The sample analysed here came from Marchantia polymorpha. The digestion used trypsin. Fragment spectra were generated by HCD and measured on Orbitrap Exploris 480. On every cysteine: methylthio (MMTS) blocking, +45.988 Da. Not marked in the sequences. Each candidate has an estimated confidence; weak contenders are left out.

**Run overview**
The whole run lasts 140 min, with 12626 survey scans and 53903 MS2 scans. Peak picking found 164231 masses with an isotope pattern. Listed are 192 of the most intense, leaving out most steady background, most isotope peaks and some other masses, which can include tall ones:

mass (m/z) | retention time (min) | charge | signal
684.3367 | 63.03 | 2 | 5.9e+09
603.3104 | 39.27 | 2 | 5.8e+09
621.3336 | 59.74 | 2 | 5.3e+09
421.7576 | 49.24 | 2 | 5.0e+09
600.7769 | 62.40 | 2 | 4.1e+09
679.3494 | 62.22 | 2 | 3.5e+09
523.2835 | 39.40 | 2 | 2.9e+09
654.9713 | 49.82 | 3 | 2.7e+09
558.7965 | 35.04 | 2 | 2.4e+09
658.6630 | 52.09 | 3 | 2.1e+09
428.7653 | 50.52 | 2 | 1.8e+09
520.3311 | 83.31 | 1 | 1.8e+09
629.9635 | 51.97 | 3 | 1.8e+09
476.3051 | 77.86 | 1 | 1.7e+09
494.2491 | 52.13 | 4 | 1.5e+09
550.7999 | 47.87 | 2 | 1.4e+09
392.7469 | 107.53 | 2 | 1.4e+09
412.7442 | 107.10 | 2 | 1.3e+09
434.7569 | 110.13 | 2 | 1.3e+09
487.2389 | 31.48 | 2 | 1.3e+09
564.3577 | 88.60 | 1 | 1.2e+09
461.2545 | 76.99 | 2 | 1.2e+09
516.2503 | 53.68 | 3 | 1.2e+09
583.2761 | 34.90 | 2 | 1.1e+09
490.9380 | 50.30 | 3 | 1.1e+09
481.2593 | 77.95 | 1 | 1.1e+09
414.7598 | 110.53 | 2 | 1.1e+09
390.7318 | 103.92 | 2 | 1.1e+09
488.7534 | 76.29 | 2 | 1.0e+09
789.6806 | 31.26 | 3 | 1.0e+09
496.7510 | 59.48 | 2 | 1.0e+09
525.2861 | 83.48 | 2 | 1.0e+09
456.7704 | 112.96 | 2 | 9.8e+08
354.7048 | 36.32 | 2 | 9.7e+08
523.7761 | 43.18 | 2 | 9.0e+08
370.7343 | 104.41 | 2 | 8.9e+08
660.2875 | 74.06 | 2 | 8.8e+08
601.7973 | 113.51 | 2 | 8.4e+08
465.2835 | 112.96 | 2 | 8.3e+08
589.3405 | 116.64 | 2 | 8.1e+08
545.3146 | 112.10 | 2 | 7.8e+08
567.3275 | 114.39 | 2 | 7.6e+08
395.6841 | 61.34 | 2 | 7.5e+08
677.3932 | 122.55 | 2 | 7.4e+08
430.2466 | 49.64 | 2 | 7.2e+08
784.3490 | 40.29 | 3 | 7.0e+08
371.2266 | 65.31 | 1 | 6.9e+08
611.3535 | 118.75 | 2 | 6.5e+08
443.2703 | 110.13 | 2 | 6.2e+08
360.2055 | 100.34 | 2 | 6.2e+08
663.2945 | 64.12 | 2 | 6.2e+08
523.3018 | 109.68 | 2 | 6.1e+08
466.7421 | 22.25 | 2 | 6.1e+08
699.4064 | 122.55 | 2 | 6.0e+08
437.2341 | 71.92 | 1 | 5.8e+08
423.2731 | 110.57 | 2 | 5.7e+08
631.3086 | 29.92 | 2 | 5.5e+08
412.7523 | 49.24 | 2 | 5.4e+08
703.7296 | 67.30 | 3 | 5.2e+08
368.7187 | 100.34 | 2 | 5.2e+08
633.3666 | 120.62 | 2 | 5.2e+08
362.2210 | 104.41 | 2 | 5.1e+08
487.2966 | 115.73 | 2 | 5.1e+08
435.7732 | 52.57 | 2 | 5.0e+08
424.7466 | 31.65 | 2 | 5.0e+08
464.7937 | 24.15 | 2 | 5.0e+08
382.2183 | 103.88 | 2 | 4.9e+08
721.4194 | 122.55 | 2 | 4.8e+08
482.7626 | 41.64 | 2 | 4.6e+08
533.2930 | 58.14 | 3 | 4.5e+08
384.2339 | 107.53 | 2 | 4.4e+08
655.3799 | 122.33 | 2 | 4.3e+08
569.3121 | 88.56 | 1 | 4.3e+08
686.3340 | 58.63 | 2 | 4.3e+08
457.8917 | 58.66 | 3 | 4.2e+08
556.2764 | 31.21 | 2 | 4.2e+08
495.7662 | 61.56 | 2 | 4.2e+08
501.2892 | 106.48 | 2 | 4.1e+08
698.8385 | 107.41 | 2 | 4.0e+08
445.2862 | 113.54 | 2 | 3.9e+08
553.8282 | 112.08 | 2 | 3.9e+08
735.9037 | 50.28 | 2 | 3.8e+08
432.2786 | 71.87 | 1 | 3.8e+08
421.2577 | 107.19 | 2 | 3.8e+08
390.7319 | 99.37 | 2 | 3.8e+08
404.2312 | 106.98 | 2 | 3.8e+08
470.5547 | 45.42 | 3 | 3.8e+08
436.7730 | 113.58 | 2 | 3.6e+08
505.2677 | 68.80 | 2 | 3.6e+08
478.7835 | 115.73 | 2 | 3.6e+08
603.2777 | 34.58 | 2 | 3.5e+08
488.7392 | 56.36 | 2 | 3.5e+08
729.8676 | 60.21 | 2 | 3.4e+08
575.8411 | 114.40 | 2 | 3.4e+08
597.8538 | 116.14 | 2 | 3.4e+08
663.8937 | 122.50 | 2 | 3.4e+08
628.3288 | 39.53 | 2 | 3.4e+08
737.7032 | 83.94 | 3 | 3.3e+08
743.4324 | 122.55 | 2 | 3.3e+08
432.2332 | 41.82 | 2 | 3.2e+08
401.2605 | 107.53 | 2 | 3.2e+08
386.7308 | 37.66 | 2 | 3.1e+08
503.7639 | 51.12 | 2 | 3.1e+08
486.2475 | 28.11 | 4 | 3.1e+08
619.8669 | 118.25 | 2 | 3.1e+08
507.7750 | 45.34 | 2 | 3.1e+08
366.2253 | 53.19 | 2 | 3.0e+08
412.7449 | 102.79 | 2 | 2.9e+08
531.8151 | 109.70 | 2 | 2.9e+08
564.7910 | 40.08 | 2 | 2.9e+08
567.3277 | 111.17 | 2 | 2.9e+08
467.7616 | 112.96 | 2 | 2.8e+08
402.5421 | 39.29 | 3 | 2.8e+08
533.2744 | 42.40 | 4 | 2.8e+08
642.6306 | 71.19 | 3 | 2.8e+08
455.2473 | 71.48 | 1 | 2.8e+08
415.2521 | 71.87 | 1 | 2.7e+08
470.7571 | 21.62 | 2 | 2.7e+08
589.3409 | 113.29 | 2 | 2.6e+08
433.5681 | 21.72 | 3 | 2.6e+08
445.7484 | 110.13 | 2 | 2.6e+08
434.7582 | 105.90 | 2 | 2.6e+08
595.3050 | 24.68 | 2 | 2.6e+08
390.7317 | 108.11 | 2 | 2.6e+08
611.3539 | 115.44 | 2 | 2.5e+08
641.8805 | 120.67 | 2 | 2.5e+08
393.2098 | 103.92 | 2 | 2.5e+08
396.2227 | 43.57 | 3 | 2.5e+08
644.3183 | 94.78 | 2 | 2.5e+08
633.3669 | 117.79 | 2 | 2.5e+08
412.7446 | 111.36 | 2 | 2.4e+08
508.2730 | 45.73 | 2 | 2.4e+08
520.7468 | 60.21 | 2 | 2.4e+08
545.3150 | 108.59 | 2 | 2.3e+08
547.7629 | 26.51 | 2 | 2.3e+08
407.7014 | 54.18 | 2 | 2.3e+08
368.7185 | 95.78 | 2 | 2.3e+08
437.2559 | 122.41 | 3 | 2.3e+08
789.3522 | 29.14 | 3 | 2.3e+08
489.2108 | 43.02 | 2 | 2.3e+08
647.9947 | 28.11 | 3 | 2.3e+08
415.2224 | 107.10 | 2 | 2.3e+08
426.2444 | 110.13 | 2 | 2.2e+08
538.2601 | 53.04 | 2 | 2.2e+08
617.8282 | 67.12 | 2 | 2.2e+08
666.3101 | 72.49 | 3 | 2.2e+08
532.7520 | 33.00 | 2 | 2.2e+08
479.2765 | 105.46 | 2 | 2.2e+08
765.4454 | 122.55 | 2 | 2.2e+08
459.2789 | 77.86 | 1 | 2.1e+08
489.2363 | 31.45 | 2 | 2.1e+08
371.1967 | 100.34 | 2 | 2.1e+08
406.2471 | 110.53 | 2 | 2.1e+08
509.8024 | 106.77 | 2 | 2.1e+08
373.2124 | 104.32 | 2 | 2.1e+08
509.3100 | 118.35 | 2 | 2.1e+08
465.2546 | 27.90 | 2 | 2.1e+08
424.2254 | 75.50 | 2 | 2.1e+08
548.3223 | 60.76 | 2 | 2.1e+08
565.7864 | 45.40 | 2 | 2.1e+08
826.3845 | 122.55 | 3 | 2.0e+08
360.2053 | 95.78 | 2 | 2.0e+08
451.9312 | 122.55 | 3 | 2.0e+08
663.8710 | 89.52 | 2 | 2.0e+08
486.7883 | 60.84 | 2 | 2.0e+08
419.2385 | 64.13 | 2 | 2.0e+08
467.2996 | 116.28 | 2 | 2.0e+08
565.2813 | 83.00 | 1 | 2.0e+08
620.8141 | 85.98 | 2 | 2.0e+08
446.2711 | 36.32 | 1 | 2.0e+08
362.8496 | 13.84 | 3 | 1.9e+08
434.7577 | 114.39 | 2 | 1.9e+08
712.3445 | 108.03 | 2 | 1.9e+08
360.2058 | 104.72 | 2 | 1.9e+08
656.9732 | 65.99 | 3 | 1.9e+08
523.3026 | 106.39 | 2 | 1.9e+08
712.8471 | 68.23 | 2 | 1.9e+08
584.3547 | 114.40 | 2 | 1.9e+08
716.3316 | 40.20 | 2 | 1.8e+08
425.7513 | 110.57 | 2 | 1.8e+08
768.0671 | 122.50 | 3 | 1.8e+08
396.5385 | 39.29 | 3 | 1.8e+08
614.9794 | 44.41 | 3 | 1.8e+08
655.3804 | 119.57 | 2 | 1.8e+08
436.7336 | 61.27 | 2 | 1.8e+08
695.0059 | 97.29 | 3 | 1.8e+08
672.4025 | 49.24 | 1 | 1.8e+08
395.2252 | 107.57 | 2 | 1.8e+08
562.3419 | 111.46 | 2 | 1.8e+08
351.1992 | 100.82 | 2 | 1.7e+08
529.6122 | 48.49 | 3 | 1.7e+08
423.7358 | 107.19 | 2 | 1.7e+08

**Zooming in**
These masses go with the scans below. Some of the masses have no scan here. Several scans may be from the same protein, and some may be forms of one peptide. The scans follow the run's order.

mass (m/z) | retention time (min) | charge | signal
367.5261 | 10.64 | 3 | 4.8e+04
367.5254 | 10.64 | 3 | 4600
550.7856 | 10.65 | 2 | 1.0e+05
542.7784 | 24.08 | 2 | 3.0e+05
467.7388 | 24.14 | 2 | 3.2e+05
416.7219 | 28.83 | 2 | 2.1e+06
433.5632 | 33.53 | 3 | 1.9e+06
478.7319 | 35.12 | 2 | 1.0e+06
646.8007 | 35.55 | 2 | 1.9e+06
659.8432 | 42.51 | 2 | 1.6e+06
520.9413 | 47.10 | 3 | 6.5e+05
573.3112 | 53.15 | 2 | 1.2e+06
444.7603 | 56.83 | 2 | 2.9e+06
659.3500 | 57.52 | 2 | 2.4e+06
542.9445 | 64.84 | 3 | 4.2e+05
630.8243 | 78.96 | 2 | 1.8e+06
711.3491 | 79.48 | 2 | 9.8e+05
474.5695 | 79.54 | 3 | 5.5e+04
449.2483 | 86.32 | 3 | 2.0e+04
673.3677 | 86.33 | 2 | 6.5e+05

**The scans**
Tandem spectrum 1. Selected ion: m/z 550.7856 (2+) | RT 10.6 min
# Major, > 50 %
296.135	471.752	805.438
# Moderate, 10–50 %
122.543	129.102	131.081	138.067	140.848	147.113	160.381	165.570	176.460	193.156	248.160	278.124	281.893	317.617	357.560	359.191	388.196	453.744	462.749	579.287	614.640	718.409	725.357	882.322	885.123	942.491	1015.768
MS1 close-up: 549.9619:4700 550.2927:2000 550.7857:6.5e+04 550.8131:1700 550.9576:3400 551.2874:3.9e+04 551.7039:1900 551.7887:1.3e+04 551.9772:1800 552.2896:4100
Proposed peptides:
#1 SAHSTLQQTK 99%
Protein: C2 domain-containing protein (AXG93_879s1070, A0A176WS12)
What each peak is: 805.438 = y7, 471.752 = y8^2, 296.135 = b3, 248.160 = y2, 462.749 = y8-H2O^2, 129.102 = y1-H2O, 278.124 = b3-H2O, 147.113 = y1, 131.081 = a2, 359.191 = y3-NH3, 718.409 = y6, 725.357 = b7, 579.287 = b6-H2O, 942.491 = y8

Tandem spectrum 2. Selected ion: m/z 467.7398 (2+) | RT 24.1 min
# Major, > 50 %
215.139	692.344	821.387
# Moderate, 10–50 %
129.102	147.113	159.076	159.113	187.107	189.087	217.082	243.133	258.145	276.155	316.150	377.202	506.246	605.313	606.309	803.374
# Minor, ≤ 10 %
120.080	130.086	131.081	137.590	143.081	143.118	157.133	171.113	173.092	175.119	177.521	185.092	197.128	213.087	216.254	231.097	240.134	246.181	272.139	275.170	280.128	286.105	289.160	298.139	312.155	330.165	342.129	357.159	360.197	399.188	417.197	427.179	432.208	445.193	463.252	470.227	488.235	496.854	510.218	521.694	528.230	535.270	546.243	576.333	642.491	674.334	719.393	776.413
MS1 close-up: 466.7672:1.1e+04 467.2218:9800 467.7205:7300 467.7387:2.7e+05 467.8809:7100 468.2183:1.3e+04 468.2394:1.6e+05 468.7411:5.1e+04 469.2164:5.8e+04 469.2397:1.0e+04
Proposed peptides:
#1 IESVETEK 99%
Protein: C2 domain-containing protein (AXG93_879s1070, A0A176WS12)
What each peak is: 692.344 = y6, 215.139 = a2, 821.387 = y7, 243.133 = b2, 377.202 = y3, 147.113 = y1, 803.374 = y7-H2O, 506.246 = y4, 129.102 = y1-H2O, 276.155 = y2, 187.107 = internal-SV, 217.082 = internal-ES, 159.113 = internal-SV-CO, 189.087 = internal-ES-CO, 258.145 = y2-H2O, 605.313 = y5, 316.150 = internal-ESV, 213.087 = internal-ET-H2O, 130.086 = y1-NH3, 488.235 = y4-H2O, 674.334 = y6-H2O, 231.097 = internal-ET, 330.165 = b3, 417.197 = internal-SVET, 298.139 = internal-ESV-H2O, 312.155 = b3-H2O, 445.193 = internal-ESVE

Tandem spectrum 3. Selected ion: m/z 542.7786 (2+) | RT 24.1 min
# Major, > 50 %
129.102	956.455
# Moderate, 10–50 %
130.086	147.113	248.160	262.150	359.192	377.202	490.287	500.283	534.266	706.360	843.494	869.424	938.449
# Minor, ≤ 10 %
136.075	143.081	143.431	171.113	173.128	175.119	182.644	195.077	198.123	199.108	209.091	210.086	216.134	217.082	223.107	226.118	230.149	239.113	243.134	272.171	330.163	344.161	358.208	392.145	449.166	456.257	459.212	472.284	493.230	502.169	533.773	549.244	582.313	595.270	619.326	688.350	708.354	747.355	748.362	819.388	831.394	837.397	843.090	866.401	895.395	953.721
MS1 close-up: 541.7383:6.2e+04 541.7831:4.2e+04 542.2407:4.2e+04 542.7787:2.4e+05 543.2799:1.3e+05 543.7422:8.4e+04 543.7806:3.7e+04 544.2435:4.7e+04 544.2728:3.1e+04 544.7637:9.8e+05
Proposed peptides:
#1 KSYSELETK 99%
Protein: C2 domain-containing protein (AXG93_879s1070, A0A176WS12)
What each peak is: 129.102 = y1-H2O, 956.455 = y8, 248.160 = y2, 869.424 = y7, 147.113 = y1, 706.360 = y6, 130.086 = y1-NH3, 359.192 = y3-H2O, 938.449 = b8, 534.266 = p-NH3^2, 377.202 = y3, 490.287 = y4, 136.075 = imm. Y, 216.134 = b2, 230.149 = y2-H2O, 198.123 = b2-H2O, 199.108 = b2-NH3, 243.134 = internal-EL, 595.270 = b5, 837.397 = b7, 217.082 = internal-SE, 619.326 = y5, 708.354 = b6, 533.773 = p-H2O^2, 330.163 = internal-SEL, 819.388 = b7-H2O, 688.350 = y6-H2O, 493.230 = internal-YSEL

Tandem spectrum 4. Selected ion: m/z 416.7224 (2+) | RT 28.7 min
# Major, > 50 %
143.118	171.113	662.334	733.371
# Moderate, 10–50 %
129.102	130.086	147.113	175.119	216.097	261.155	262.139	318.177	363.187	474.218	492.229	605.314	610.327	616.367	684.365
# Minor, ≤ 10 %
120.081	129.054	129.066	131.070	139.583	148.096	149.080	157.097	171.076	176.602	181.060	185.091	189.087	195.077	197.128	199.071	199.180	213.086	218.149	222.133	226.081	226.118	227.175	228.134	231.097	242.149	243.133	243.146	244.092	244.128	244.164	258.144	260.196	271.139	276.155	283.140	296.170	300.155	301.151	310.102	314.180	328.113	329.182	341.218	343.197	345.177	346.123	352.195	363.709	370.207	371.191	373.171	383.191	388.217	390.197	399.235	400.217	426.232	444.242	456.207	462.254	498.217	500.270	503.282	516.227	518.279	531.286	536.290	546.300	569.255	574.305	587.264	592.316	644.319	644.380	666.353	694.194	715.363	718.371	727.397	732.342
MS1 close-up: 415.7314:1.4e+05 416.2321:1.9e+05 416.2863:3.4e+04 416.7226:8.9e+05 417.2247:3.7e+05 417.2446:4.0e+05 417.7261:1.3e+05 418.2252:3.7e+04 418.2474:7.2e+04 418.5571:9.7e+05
Proposed peptides:
#1 VAGLETDK 99%
Protein: C2 domain-containing protein (AXG93_879s1070, A0A176WS12)
What each peak is: 143.118 = a2, 733.371 = y7, 662.334 = y6, 171.113 = b2, 129.102 = y1-H2O, 363.187 = y3, 147.113 = y1, 492.229 = y4, 262.139 = y2, 474.218 = y4-H2O, 130.086 = y1-NH3, 605.314 = y5, 244.128 = y2-H2O, 228.134 = b3, 242.149 = internal-AGL, 715.363 = y7-H2O, 644.319 = y6-H2O, 300.155 = internal-GLE, 371.191 = internal-AGLE, 345.177 = y3-H2O, 213.086 = internal-ET-H2O, 346.123 = internal-ETD, 341.218 = b4, 243.133 = internal-LE, 328.113 = internal-ETD-H2O, 129.066 = internal-AG, 231.097 = internal-ET

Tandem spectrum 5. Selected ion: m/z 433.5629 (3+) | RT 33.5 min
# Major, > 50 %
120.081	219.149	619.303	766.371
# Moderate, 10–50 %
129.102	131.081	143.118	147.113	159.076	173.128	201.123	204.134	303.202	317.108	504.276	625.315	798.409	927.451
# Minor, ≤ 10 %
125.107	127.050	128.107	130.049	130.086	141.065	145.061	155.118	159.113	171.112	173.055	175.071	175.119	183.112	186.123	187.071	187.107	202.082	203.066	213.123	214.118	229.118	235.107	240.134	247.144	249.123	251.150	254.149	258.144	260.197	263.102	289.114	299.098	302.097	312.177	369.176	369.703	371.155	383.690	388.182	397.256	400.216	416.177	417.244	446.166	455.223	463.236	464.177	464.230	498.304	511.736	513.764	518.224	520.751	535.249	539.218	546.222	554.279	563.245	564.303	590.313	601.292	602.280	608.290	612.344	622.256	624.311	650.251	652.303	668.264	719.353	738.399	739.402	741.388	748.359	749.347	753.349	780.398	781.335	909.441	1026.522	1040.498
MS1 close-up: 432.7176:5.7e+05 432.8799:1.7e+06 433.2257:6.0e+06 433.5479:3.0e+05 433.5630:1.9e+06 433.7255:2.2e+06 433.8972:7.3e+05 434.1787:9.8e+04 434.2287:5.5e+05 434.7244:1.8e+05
Proposed peptides:
#1 LSAVEGENTHLK isolated at M+1 99%
Protein: C2 domain-containing protein (AXG93_879s1070, A0A176WS12)
What each peak is: 927.451 = y8, 798.409 = y7, 173.128 = a2, 201.123 = b2, 129.102 = y1-H2O, 147.113 = y1, 909.441 = y8-H2O, 455.223 = y8-H2O^2, 183.112 = b2-H2O, 612.344 = y5, 130.086 = y1-NH3, 254.149 = b3-H2O, 397.256 = y3, 260.197 = y2, 1026.522 = y9, 741.388 = y6, 498.304 = y4, 513.764 = y9^2, 464.230 = y8^2, 780.398 = y7-H2O

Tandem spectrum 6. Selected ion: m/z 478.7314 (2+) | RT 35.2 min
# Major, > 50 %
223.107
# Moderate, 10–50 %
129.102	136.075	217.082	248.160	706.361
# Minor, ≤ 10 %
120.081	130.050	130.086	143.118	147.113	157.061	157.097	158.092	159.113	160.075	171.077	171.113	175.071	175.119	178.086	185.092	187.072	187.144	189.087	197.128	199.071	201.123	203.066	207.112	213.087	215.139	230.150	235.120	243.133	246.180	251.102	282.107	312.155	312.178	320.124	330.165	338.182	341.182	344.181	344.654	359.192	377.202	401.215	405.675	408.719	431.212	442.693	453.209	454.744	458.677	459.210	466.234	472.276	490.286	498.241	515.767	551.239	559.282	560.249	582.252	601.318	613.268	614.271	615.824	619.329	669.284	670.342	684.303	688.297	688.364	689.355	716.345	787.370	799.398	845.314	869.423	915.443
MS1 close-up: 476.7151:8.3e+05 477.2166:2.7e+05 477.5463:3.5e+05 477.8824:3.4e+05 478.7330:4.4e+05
Compared with scan 3, the neutral mass is about 128.09 Da lighter. Shared peaks include scan 3's y1, y2, y3, y4, y5, y6 and y7.
Proposed peptides:
#1 SYSELETK 99%
Protein: C2 domain-containing protein (AXG93_879s1070, A0A176WS12)
What each peak is: 223.107 = a2, 136.075 = imm. Y, 706.361 = y6, 248.160 = y2, 217.082 = internal-SE, 129.102 = y1-H2O, 490.286 = y4, 359.192 = y3-H2O, 251.102 = b2, 147.113 = y1, 330.165 = internal-SEL, 243.133 = internal-EL, 377.202 = y3, 230.150 = y2-H2O, 619.329 = y5, 130.086 = y1-NH3, 459.210 = internal-SELE, 189.087 = internal-SE-CO, 601.318 = y5-H2O, 344.181 = internal-LET, 869.423 = y7, 215.139 = internal-EL-CO, 199.071 = internal-SE-H2O, 312.155 = internal-SEL-H2O, 472.276 = y4-H2O, 320.124 = b3-H2O

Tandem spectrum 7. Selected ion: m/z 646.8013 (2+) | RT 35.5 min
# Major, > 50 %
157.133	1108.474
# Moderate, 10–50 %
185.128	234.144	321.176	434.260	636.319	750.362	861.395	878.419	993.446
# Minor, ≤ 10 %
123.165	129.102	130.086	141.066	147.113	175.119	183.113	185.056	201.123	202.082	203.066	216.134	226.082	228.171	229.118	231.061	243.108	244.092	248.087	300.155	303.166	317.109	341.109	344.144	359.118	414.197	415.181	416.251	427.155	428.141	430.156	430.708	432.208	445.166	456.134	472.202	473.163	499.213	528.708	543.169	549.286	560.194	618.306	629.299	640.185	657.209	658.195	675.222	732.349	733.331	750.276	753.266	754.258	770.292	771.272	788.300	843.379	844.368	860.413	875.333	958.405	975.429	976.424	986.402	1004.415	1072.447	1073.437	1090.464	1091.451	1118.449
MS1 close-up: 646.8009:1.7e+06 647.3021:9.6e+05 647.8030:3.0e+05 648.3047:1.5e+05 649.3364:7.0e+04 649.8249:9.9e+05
Proposed peptides:
#1 ALDDQNSDLSSK 99%
Protein: C2 domain-containing protein (AXG93_879s1070, A0A176WS12)
What each peak is: 157.133 = a2, 1108.474 = y10, 185.128 = b2, 750.362 = y7, 321.176 = y3, 993.446 = y9, 636.319 = y6, 434.260 = y4, 861.395 = y8-NH3, 234.144 = y2, 878.419 = y8, 1091.451 = y10-NH3, 549.286 = y5, 300.155 = b3, 229.118 = internal-LD, 1090.464 = y10-H2O, 147.113 = y1, 231.061 = internal-DD, 359.118 = internal-DDQ, 129.102 = y1-H2O, 733.331 = y7-NH3, 415.181 = b4, 860.413 = y8-H2O, 130.086 = y1-NH3, 976.424 = y9-NH3, 201.123 = internal-LS, 344.144 = internal-LDD, 203.066 = internal-SD, 473.163 = internal-DDQN, 317.109 = internal-NSD, 244.092 = internal-DQ, 216.134 = y2-H2O, 430.708 = y8-H2O^2, 185.056 = internal-SD-H2O, 445.166 = internal-DQNS, 732.349 = y7-H2O, 975.429 = y9-H2O, 618.306 = y6-H2O, 416.251 = y4-H2O, 202.082 = internal-NS, 243.108 = internal-QN, 303.166 = y3-H2O, 183.113 = internal-LS-H2O, 472.202 = internal-LDDQ

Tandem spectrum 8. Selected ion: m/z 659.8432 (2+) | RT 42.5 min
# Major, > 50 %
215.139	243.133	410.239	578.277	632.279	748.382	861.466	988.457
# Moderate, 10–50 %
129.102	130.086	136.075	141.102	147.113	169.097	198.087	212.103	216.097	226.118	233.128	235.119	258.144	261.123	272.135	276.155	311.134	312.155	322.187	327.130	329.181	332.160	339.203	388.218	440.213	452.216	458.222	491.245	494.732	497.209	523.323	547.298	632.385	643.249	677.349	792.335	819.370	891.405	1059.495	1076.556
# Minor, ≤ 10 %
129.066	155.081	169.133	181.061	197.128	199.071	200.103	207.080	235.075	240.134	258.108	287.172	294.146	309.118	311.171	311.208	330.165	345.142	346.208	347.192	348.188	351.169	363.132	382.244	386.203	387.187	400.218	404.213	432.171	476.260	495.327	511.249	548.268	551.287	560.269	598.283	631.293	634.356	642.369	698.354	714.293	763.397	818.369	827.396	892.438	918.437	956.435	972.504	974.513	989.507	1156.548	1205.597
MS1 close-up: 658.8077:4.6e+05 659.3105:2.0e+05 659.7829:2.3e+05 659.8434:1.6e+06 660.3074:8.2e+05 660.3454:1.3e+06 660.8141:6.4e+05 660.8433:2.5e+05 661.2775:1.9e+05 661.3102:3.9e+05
Proposed peptides:
#1 LESQLAVSSQEK 99%
Protein: C2 domain-containing protein (AXG93_879s1070, A0A176WS12)
What each peak is: 748.382 = y7, 215.139 = a2, 578.277 = y5, 861.466 = y8, 243.133 = b2, 677.349 = y6, 1076.556 = y10, 329.181 = internal-SQL, 491.245 = y4, 147.113 = y1, 129.102 = y1-H2O, 327.130 = internal-ESQ-H2O, 258.144 = y2-H2O, 276.155 = y2, 312.155 = b3-H2O, 440.213 = b4-H2O, 458.222 = b4, 130.086 = y1-NH3, 311.171 = internal-SQL-H2O, 330.165 = b3, 345.142 = internal-ESQ, 1205.597 = y11, 972.504 = y9-NH3, 386.203 = y3-H2O, 404.213 = y3, 432.171 = internal-SSQE, 387.187 = y3-NH3, 400.218 = internal-SQLA, 560.269 = y5-H2O
Likely interfering peptide: M[Oxidation]SQEEFVTGM[Oxidation]K, charge 2, m/z 659.79; its peaks: 235.075 = b2, 294.146 = y2, 351.169 = y3, 363.132 = b3, 452.216 = y4, 551.287 = y5, 698.354 = y6, 827.396 = y7, 956.435 = y8

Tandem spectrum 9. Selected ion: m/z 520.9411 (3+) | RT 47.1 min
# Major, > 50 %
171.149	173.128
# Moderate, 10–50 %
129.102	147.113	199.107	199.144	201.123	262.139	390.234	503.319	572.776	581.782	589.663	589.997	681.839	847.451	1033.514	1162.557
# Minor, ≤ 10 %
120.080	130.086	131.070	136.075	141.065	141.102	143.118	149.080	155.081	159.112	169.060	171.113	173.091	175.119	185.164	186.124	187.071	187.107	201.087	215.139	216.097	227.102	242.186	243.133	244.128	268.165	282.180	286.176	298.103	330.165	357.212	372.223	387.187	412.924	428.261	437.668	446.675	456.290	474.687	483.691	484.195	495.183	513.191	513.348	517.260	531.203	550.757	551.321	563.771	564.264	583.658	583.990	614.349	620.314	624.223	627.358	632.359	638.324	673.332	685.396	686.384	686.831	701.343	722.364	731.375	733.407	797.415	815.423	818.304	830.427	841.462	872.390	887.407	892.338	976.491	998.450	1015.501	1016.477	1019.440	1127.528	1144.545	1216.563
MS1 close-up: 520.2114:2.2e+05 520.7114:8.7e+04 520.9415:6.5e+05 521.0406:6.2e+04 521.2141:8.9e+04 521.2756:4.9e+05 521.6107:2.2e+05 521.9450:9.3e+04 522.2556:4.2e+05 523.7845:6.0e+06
Proposed peptides:
#1 VVSLEGENTELKDK 99%
Protein: C2 domain-containing protein (AXG93_879s1070, A0A176WS12)
What each peak is: 171.149 = a2, 173.128 = internal-SL-CO, 1033.514 = y9, 201.123 = internal-SL, 1162.557 = y10, 199.144 = b2, 681.839 = y12^2, 581.782 = y10^2, 847.451 = y7, 572.776 = y10-H2O^2, 129.102 = y1-H2O, 262.139 = y2, 503.319 = y4, 147.113 = y1, 390.234 = y3, 517.260 = y9^2, 733.407 = y6, 638.324 = y11^2, 1144.545 = y10-H2O, 632.359 = y5, 130.086 = y1-NH3, 215.139 = internal-LE-CO, 243.133 = internal-LE, 330.165 = internal-SLE, 187.107 = y3-NH3^2, 286.176 = b3, 976.491 = y8, 830.427 = y7-NH3, 187.071 = internal-EG, 268.165 = b3-H2O, 372.223 = y3-H2O, 244.128 = y2-H2O, 1015.501 = y9-H2O, 731.375 = y13^2, 216.097 = internal-NT, 357.212 = internal-LKD, 169.060 = internal-EG-H2O, 614.349 = y5-H2O, 722.364 = y13-H2O^2, 242.186 = internal-LK, 387.187 = internal-SLEG, 673.332 = y12-NH3^2

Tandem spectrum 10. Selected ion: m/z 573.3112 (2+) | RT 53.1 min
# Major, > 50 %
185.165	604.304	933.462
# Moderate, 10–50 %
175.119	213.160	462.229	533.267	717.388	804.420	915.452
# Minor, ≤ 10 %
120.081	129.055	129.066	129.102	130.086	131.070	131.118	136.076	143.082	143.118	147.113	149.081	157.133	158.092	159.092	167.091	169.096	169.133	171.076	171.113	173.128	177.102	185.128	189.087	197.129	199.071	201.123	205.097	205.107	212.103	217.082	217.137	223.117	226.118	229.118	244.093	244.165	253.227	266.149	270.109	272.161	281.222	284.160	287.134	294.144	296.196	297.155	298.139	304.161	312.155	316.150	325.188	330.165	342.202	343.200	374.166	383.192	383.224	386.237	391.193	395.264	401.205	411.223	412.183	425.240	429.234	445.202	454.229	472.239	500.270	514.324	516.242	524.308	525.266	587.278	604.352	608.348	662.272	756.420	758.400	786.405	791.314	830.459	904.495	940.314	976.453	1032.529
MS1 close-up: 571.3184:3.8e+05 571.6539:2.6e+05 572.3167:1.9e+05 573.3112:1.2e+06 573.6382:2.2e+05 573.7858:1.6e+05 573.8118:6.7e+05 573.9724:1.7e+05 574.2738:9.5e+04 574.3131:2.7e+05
Proposed peptides:
#1 LVESLAAASER 99%
Protein: C2 domain-containing protein (AXG93_879s1070, A0A176WS12)
What each peak is: 933.462 = y9, 185.165 = a2, 604.304 = y6, 804.420 = y8, 213.160 = b2, 533.267 = y5, 717.388 = y7, 175.119 = y1, 462.229 = y4, 915.452 = y9-H2O, 1032.529 = y10, 312.155 = internal-ESL-H2O, 391.193 = y3, 342.202 = b3, 229.118 = internal-VE, 201.123 = internal-SL, 217.082 = internal-ES, 199.071 = internal-ES-H2O, 411.223 = b4-H2O, 304.161 = y2, 374.166 = y3-NH3, 429.234 = b4, 173.128 = internal-SL-CO, 587.278 = y6-NH3, 158.092 = y1-NH3, 330.165 = internal-ESL, 298.139 = internal-VES-H2O, 185.128 = internal-LA, 445.202 = y4-NH3, 316.150 = internal-VES, 189.087 = internal-ES-CO, 786.405 = y8-H2O, 272.161 = internal-SLA, 516.242 = y5-NH3, 401.205 = internal-ESLA, 287.134 = y2-NH3, 143.082 = internal-AA, 157.133 = internal-LA-CO, 524.308 = b5-H2O, 294.144 = y6-NH3^2, 343.200 = internal-SLAA

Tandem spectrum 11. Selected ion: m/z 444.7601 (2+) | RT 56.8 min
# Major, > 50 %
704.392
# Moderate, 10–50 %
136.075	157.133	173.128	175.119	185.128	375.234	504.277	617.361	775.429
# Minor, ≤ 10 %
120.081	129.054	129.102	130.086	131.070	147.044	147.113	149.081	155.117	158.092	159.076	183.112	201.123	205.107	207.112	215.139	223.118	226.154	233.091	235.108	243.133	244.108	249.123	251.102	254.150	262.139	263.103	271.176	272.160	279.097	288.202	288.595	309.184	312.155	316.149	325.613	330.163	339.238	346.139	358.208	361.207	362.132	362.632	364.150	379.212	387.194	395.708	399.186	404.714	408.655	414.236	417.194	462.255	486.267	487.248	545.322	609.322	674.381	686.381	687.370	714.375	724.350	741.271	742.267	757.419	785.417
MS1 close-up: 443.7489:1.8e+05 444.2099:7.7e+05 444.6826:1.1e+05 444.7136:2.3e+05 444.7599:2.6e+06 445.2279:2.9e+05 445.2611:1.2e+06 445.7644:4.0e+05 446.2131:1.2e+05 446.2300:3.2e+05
Proposed peptides:
#1 LASLESIR 99%
Protein: C2 domain-containing protein (AXG93_879s1070, A0A176WS12)
What each peak is: 704.392 = y6, 157.133 = a2, 775.429 = y7, 504.277 = y4, 185.128 = b2, 173.128 = internal-SL-CO, 617.361 = y5, 375.234 = y3, 175.119 = y1, 757.419 = y7-H2O, 201.123 = internal-SL, 254.150 = b3-H2O, 272.160 = b3, 358.208 = y3-NH3, 486.267 = y4-H2O, 271.176 = y2-NH3, 158.092 = y1-NH3, 686.381 = y6-H2O, 159.076 = internal-AS, 183.112 = internal-SL-H2O, 330.163 = internal-SLE, 288.202 = y2, 687.370 = y6-NH3, 417.194 = internal-SLES, 487.248 = y4-NH3, 379.212 = y7-H2O^2, 312.155 = internal-SLE-H2O, 243.133 = internal-LE, 215.139 = internal-LE-CO, 309.184 = y5^2

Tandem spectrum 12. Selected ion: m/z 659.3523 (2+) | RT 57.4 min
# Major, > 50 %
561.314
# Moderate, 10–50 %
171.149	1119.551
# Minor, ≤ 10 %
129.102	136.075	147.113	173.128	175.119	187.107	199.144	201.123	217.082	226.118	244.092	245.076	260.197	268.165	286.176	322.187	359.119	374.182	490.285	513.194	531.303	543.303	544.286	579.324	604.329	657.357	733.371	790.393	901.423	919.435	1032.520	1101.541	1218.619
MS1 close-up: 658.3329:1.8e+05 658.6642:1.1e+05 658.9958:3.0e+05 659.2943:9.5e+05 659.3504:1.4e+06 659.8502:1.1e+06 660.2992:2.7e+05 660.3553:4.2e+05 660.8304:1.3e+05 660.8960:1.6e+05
Compared with scan 9, this peptide measures about 243.11 Da lighter. The peaks in common include scan 9's b2, b3 and y1. Moved by the same mass: scan 9's y6 to 490.285 (y4 here), y7 to 604.329 (y5 here), y8 to 733.371 (y6 here), y9 to 790.393 (y7 here), y10 to 919.435 (y8 here).
Proposed peptides:
#1 VVSLEGENTELK 90%
Protein: C2 domain-containing protein (AXG93_879s1070, A0A176WS12)
What each peak is: 171.149 = a2, 1119.551 = y10, 919.435 = y8, 199.144 = b2, 790.393 = y7, 286.176 = b3, 268.165 = b3-H2O, 1032.520 = y9, 604.329 = y5, 901.423 = y8-H2O, 147.113 = y1, 260.197 = y2, 490.285 = y4, 129.102 = y1-H2O, 1101.541 = y10-H2O, 1218.619 = y11, 733.371 = y6

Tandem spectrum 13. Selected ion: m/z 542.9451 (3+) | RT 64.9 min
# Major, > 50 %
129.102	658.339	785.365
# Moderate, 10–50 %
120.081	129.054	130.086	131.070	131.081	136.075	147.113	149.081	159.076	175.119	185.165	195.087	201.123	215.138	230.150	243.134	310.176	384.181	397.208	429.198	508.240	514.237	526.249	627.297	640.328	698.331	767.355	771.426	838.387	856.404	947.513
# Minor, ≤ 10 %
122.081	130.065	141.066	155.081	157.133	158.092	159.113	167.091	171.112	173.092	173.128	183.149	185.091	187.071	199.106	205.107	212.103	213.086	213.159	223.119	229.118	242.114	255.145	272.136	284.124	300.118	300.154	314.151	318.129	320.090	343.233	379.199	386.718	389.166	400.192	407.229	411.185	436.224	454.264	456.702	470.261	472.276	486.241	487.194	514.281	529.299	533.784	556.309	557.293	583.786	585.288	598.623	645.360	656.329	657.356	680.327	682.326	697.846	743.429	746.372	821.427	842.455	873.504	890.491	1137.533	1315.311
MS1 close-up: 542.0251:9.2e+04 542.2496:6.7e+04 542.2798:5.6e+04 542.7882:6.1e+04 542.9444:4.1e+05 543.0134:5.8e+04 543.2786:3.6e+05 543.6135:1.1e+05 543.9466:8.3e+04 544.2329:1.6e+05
Proposed peptides:
#1 TKLEADLASATESYK 99%
Protein: C2 domain-containing protein (AXG93_879s1070, A0A176WS12)
What each peak is: 785.365 = y7, 129.102 = y1-H2O, 658.339 = b6, 627.297 = y5, 397.208 = y3, 136.075 = imm. Y, 698.331 = y6, 771.426 = b7, 856.404 = y8, 147.113 = y1, 159.076 = internal-AS, 230.150 = b2, 838.387 = y8-H2O, 131.081 = internal-AS-CO, 526.249 = y4, 130.086 = y1-NH3, 767.355 = y7-H2O, 429.198 = internal-LEAD, 640.328 = b6-H2O, 243.134 = internal-LE, 215.138 = internal-LE-CO, 310.176 = y2, 201.123 = internal-DL-CO, 384.181 = y7-H2O^2, 508.240 = y4-H2O, 343.233 = b3, 155.081 = internal-AT-H2O, 300.118 = internal-TES-H2O, 173.092 = internal-AT, 300.154 = internal-ADL, 379.199 = y3-H2O, 842.455 = b8, 141.066 = internal-AS-H2O, 389.166 = internal-SATE, 318.129 = internal-TES, 229.118 = internal-DL, 1137.533 = y11-H2O, 743.429 = a7, 680.327 = y6-H2O, 454.264 = b4-H2O, 314.151 = y5^2, 187.071 = internal-AD, 472.276 = b4, 199.106 = y3^2

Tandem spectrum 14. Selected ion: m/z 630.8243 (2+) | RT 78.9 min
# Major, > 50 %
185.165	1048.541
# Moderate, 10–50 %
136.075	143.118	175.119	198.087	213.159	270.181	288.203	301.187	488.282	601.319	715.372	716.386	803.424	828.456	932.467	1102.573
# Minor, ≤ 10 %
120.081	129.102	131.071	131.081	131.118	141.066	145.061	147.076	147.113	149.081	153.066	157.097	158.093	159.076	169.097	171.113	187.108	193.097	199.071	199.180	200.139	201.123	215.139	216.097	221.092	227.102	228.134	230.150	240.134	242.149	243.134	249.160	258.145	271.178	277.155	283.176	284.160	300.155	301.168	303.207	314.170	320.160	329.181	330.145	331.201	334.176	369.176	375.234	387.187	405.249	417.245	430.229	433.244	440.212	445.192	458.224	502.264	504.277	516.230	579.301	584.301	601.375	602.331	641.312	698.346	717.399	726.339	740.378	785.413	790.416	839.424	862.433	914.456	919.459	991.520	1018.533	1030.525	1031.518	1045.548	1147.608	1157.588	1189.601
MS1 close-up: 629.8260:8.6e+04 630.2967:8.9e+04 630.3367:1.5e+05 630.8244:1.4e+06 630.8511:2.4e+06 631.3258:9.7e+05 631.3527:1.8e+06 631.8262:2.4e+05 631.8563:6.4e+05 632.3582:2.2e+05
Proposed peptides:
#1 ASGLESDIAELR 99%
Protein: C2 domain-containing protein (AXG93_879s1070, A0A176WS12)
What each peak is: 932.467 = y8, 803.424 = y7, 198.087 = b3-H2O, 716.386 = y6, 175.119 = y1, 288.203 = y2, 488.282 = y4, 301.187 = a4, 1102.573 = y10, 914.456 = y8-H2O, 216.097 = b3, 159.076 = b2, 131.081 = a2, 1045.548 = y9, 417.245 = y3, 258.145 = internal-SGL, 329.181 = b4, 141.066 = b2-H2O, 387.187 = internal-SGLE, 240.134 = internal-SGL-H2O, 158.093 = y1-NH3, 445.192 = internal-LESD, 440.212 = b5-H2O, 785.413 = y7-H2O, 300.155 = internal-GLE, 271.178 = y2-NH3, 314.170 = internal-IAE, 1189.601 = y11, 458.224 = b5, 430.229 = a5
Likely interfering peptide: LVGYINPESLR, charge 2, m/z 630.85; its peaks: 213.159 = b2, 270.181 = b3, 375.234 = y3, 433.244 = b4, 504.277 = y4, 715.372 = y6, 828.456 = y7, 991.520 = y8, 1048.541 = y9, 1147.608 = y10

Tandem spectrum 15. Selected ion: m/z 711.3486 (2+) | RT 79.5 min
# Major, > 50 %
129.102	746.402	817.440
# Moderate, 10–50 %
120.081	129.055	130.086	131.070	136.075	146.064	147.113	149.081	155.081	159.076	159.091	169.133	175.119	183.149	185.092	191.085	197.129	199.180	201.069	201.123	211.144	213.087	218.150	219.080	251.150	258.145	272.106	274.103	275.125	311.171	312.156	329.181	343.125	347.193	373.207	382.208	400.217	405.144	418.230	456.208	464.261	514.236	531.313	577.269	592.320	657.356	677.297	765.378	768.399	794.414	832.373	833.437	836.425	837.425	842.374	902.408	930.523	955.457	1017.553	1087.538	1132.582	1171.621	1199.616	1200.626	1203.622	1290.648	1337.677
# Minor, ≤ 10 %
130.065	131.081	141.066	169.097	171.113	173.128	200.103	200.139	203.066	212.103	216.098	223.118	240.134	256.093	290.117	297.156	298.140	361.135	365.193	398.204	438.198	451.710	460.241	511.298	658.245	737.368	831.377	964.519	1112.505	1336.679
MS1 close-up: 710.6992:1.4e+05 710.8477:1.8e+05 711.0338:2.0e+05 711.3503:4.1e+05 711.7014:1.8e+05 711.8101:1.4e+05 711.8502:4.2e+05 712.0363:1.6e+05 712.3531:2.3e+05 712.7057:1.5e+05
Proposed peptides:
#1 MSADSLASQLAEAK 99%
Protein: C2 domain-containing protein (AXG93_879s1070, A0A176WS12)
What each peak is: 817.440 = y8, 746.402 = y7, 129.102 = y1-H2O, 191.085 = a2, 147.113 = y1, 1017.553 = y10, 219.080 = b2, 274.103 = internal-SAD, 272.106 = b3-H2O, 930.523 = y9, 1132.582 = y11, 418.230 = y4, 218.150 = y2, 1290.648 = y13, 201.069 = b2-H2O, 1203.622 = y12, 130.086 = y1-NH3, 531.313 = y5, 329.181 = y3-H2O, 347.193 = y3, 201.123 = y2-NH3, 405.144 = b4, 400.217 = y4-H2O, 361.135 = internal-SADS, 290.117 = b3, 256.093 = internal-SAD-H2O, 200.139 = y2-H2O, 365.193 = y7-NH3^2

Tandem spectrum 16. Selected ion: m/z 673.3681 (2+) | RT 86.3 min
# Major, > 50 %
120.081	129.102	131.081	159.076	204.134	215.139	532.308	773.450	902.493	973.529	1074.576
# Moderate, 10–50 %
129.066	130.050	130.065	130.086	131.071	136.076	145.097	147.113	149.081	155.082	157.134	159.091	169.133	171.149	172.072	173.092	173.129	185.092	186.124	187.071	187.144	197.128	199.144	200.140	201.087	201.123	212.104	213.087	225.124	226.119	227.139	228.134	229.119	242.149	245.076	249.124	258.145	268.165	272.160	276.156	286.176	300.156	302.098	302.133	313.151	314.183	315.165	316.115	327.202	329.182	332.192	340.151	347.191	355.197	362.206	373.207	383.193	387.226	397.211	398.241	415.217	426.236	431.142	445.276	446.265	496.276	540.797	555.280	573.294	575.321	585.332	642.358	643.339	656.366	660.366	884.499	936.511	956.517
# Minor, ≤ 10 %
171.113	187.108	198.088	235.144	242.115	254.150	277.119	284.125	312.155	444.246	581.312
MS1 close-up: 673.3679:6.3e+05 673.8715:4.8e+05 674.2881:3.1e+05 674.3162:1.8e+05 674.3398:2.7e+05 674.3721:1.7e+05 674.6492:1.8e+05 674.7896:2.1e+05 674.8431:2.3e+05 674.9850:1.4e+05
Proposed peptides:
#1 SALTAELQSLQGK 99%
Protein: C2 domain-containing protein (AXG93_879s1070, A0A176WS12)
What each peak is: 973.529 = y9, 902.493 = y8, 159.076 = b2, 1074.576 = y10, 532.308 = y5, 773.450 = y7, 131.081 = a2, 129.102 = y1-H2O, 215.139 = internal-LT, 204.134 = y2, 272.160 = b3, 660.366 = y6, 332.192 = y3, 147.113 = y1, 197.128 = internal-LT-H2O, 373.207 = b4, 355.197 = b4-H2O, 445.276 = y4, 643.339 = y6-NH3, 187.144 = internal-LT-CO, 315.165 = y3-NH3, 314.183 = y3-H2O, 173.092 = internal-TA, 302.133 = internal-TAE, 268.165 = internal-ALT-H2O, 242.149 = internal-LQ, 329.182 = internal-LQS, 415.217 = internal-LTAE, 130.086 = y1-NH3, 201.123 = internal-SL, 426.236 = b5-H2O, 642.358 = y6-H2O, 173.129 = internal-SL-CO, 145.097 = internal-TA-CO, 555.280 = b6-H2O, 155.082 = internal-TA-H2O, 201.087 = internal-AE, 286.176 = internal-ALT, 186.124 = y2-H2O, 585.332 = y11-H2O^2, 387.226 = y7^2, 284.125 = internal-TAE-H2O, 444.246 = b5, 254.150 = b3-H2O, 187.108 = y2-NH3

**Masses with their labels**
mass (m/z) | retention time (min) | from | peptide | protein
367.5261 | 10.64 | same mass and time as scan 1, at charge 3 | SAHSTLQQTK | C2 domain-containing protein (A0A176WS12)
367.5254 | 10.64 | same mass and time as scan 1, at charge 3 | SAHSTLQQTK | C2 domain-containing protein (A0A176WS12)
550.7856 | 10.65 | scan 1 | SAHSTLQQTK | C2 domain-containing protein (A0A176WS12)
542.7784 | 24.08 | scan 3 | KSYSELETK | C2 domain-containing protein (A0A176WS12)
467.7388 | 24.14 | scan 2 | IESVETEK | C2 domain-containing protein (A0A176WS12)
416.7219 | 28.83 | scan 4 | VAGLETDK | C2 domain-containing protein (A0A176WS12)
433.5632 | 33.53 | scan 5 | LSAVEGENTHLK isolated at M+1 | C2 domain-containing protein (A0A176WS12)
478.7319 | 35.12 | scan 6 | SYSELETK | C2 domain-containing protein (A0A176WS12)
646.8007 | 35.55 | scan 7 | ALDDQNSDLSSK | C2 domain-containing protein (A0A176WS12)
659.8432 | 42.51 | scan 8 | LESQLAVSSQEK | C2 domain-containing protein (A0A176WS12)
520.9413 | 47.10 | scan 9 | VVSLEGENTELKDK | C2 domain-containing protein (A0A176WS12)
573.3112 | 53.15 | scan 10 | LVESLAAASER | C2 domain-containing protein (A0A176WS12)
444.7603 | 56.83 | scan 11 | LASLESIR | C2 domain-containing protein (A0A176WS12)
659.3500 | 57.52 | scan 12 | VVSLEGENTELK | C2 domain-containing protein (A0A176WS12)
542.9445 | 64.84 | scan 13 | TKLEADLASATESYK | C2 domain-containing protein (A0A176WS12)
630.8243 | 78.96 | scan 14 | ASGLESDIAELR | C2 domain-containing protein (A0A176WS12)
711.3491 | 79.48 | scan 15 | MSADSLASQLAEAK | C2 domain-containing protein (A0A176WS12)
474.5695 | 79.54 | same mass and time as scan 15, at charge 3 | MSADSLASQLAEAK | C2 domain-containing protein (A0A176WS12)
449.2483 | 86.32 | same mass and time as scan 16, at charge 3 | SALTAELQSLQGK | C2 domain-containing protein (A0A176WS12)
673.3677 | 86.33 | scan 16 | SALTAELQSLQGK | C2 domain-containing protein (A0A176WS12)

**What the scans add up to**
- Scans 1, 2, 3, 4, 5, 6, 7, 8, 9, 10, 11, 12, 13, 14, 15 and 16: 16 peptides of C2 domain-containing protein (AXG93_879s1070, A0A176WS12). These scans cover residues 265-287, 334-345, 427-436, 471-478, 520-531, 534-541, 570-582, 598-612, 646-653, 695-708, 789-799, 821-832 and 928-939 of its 1505 residues.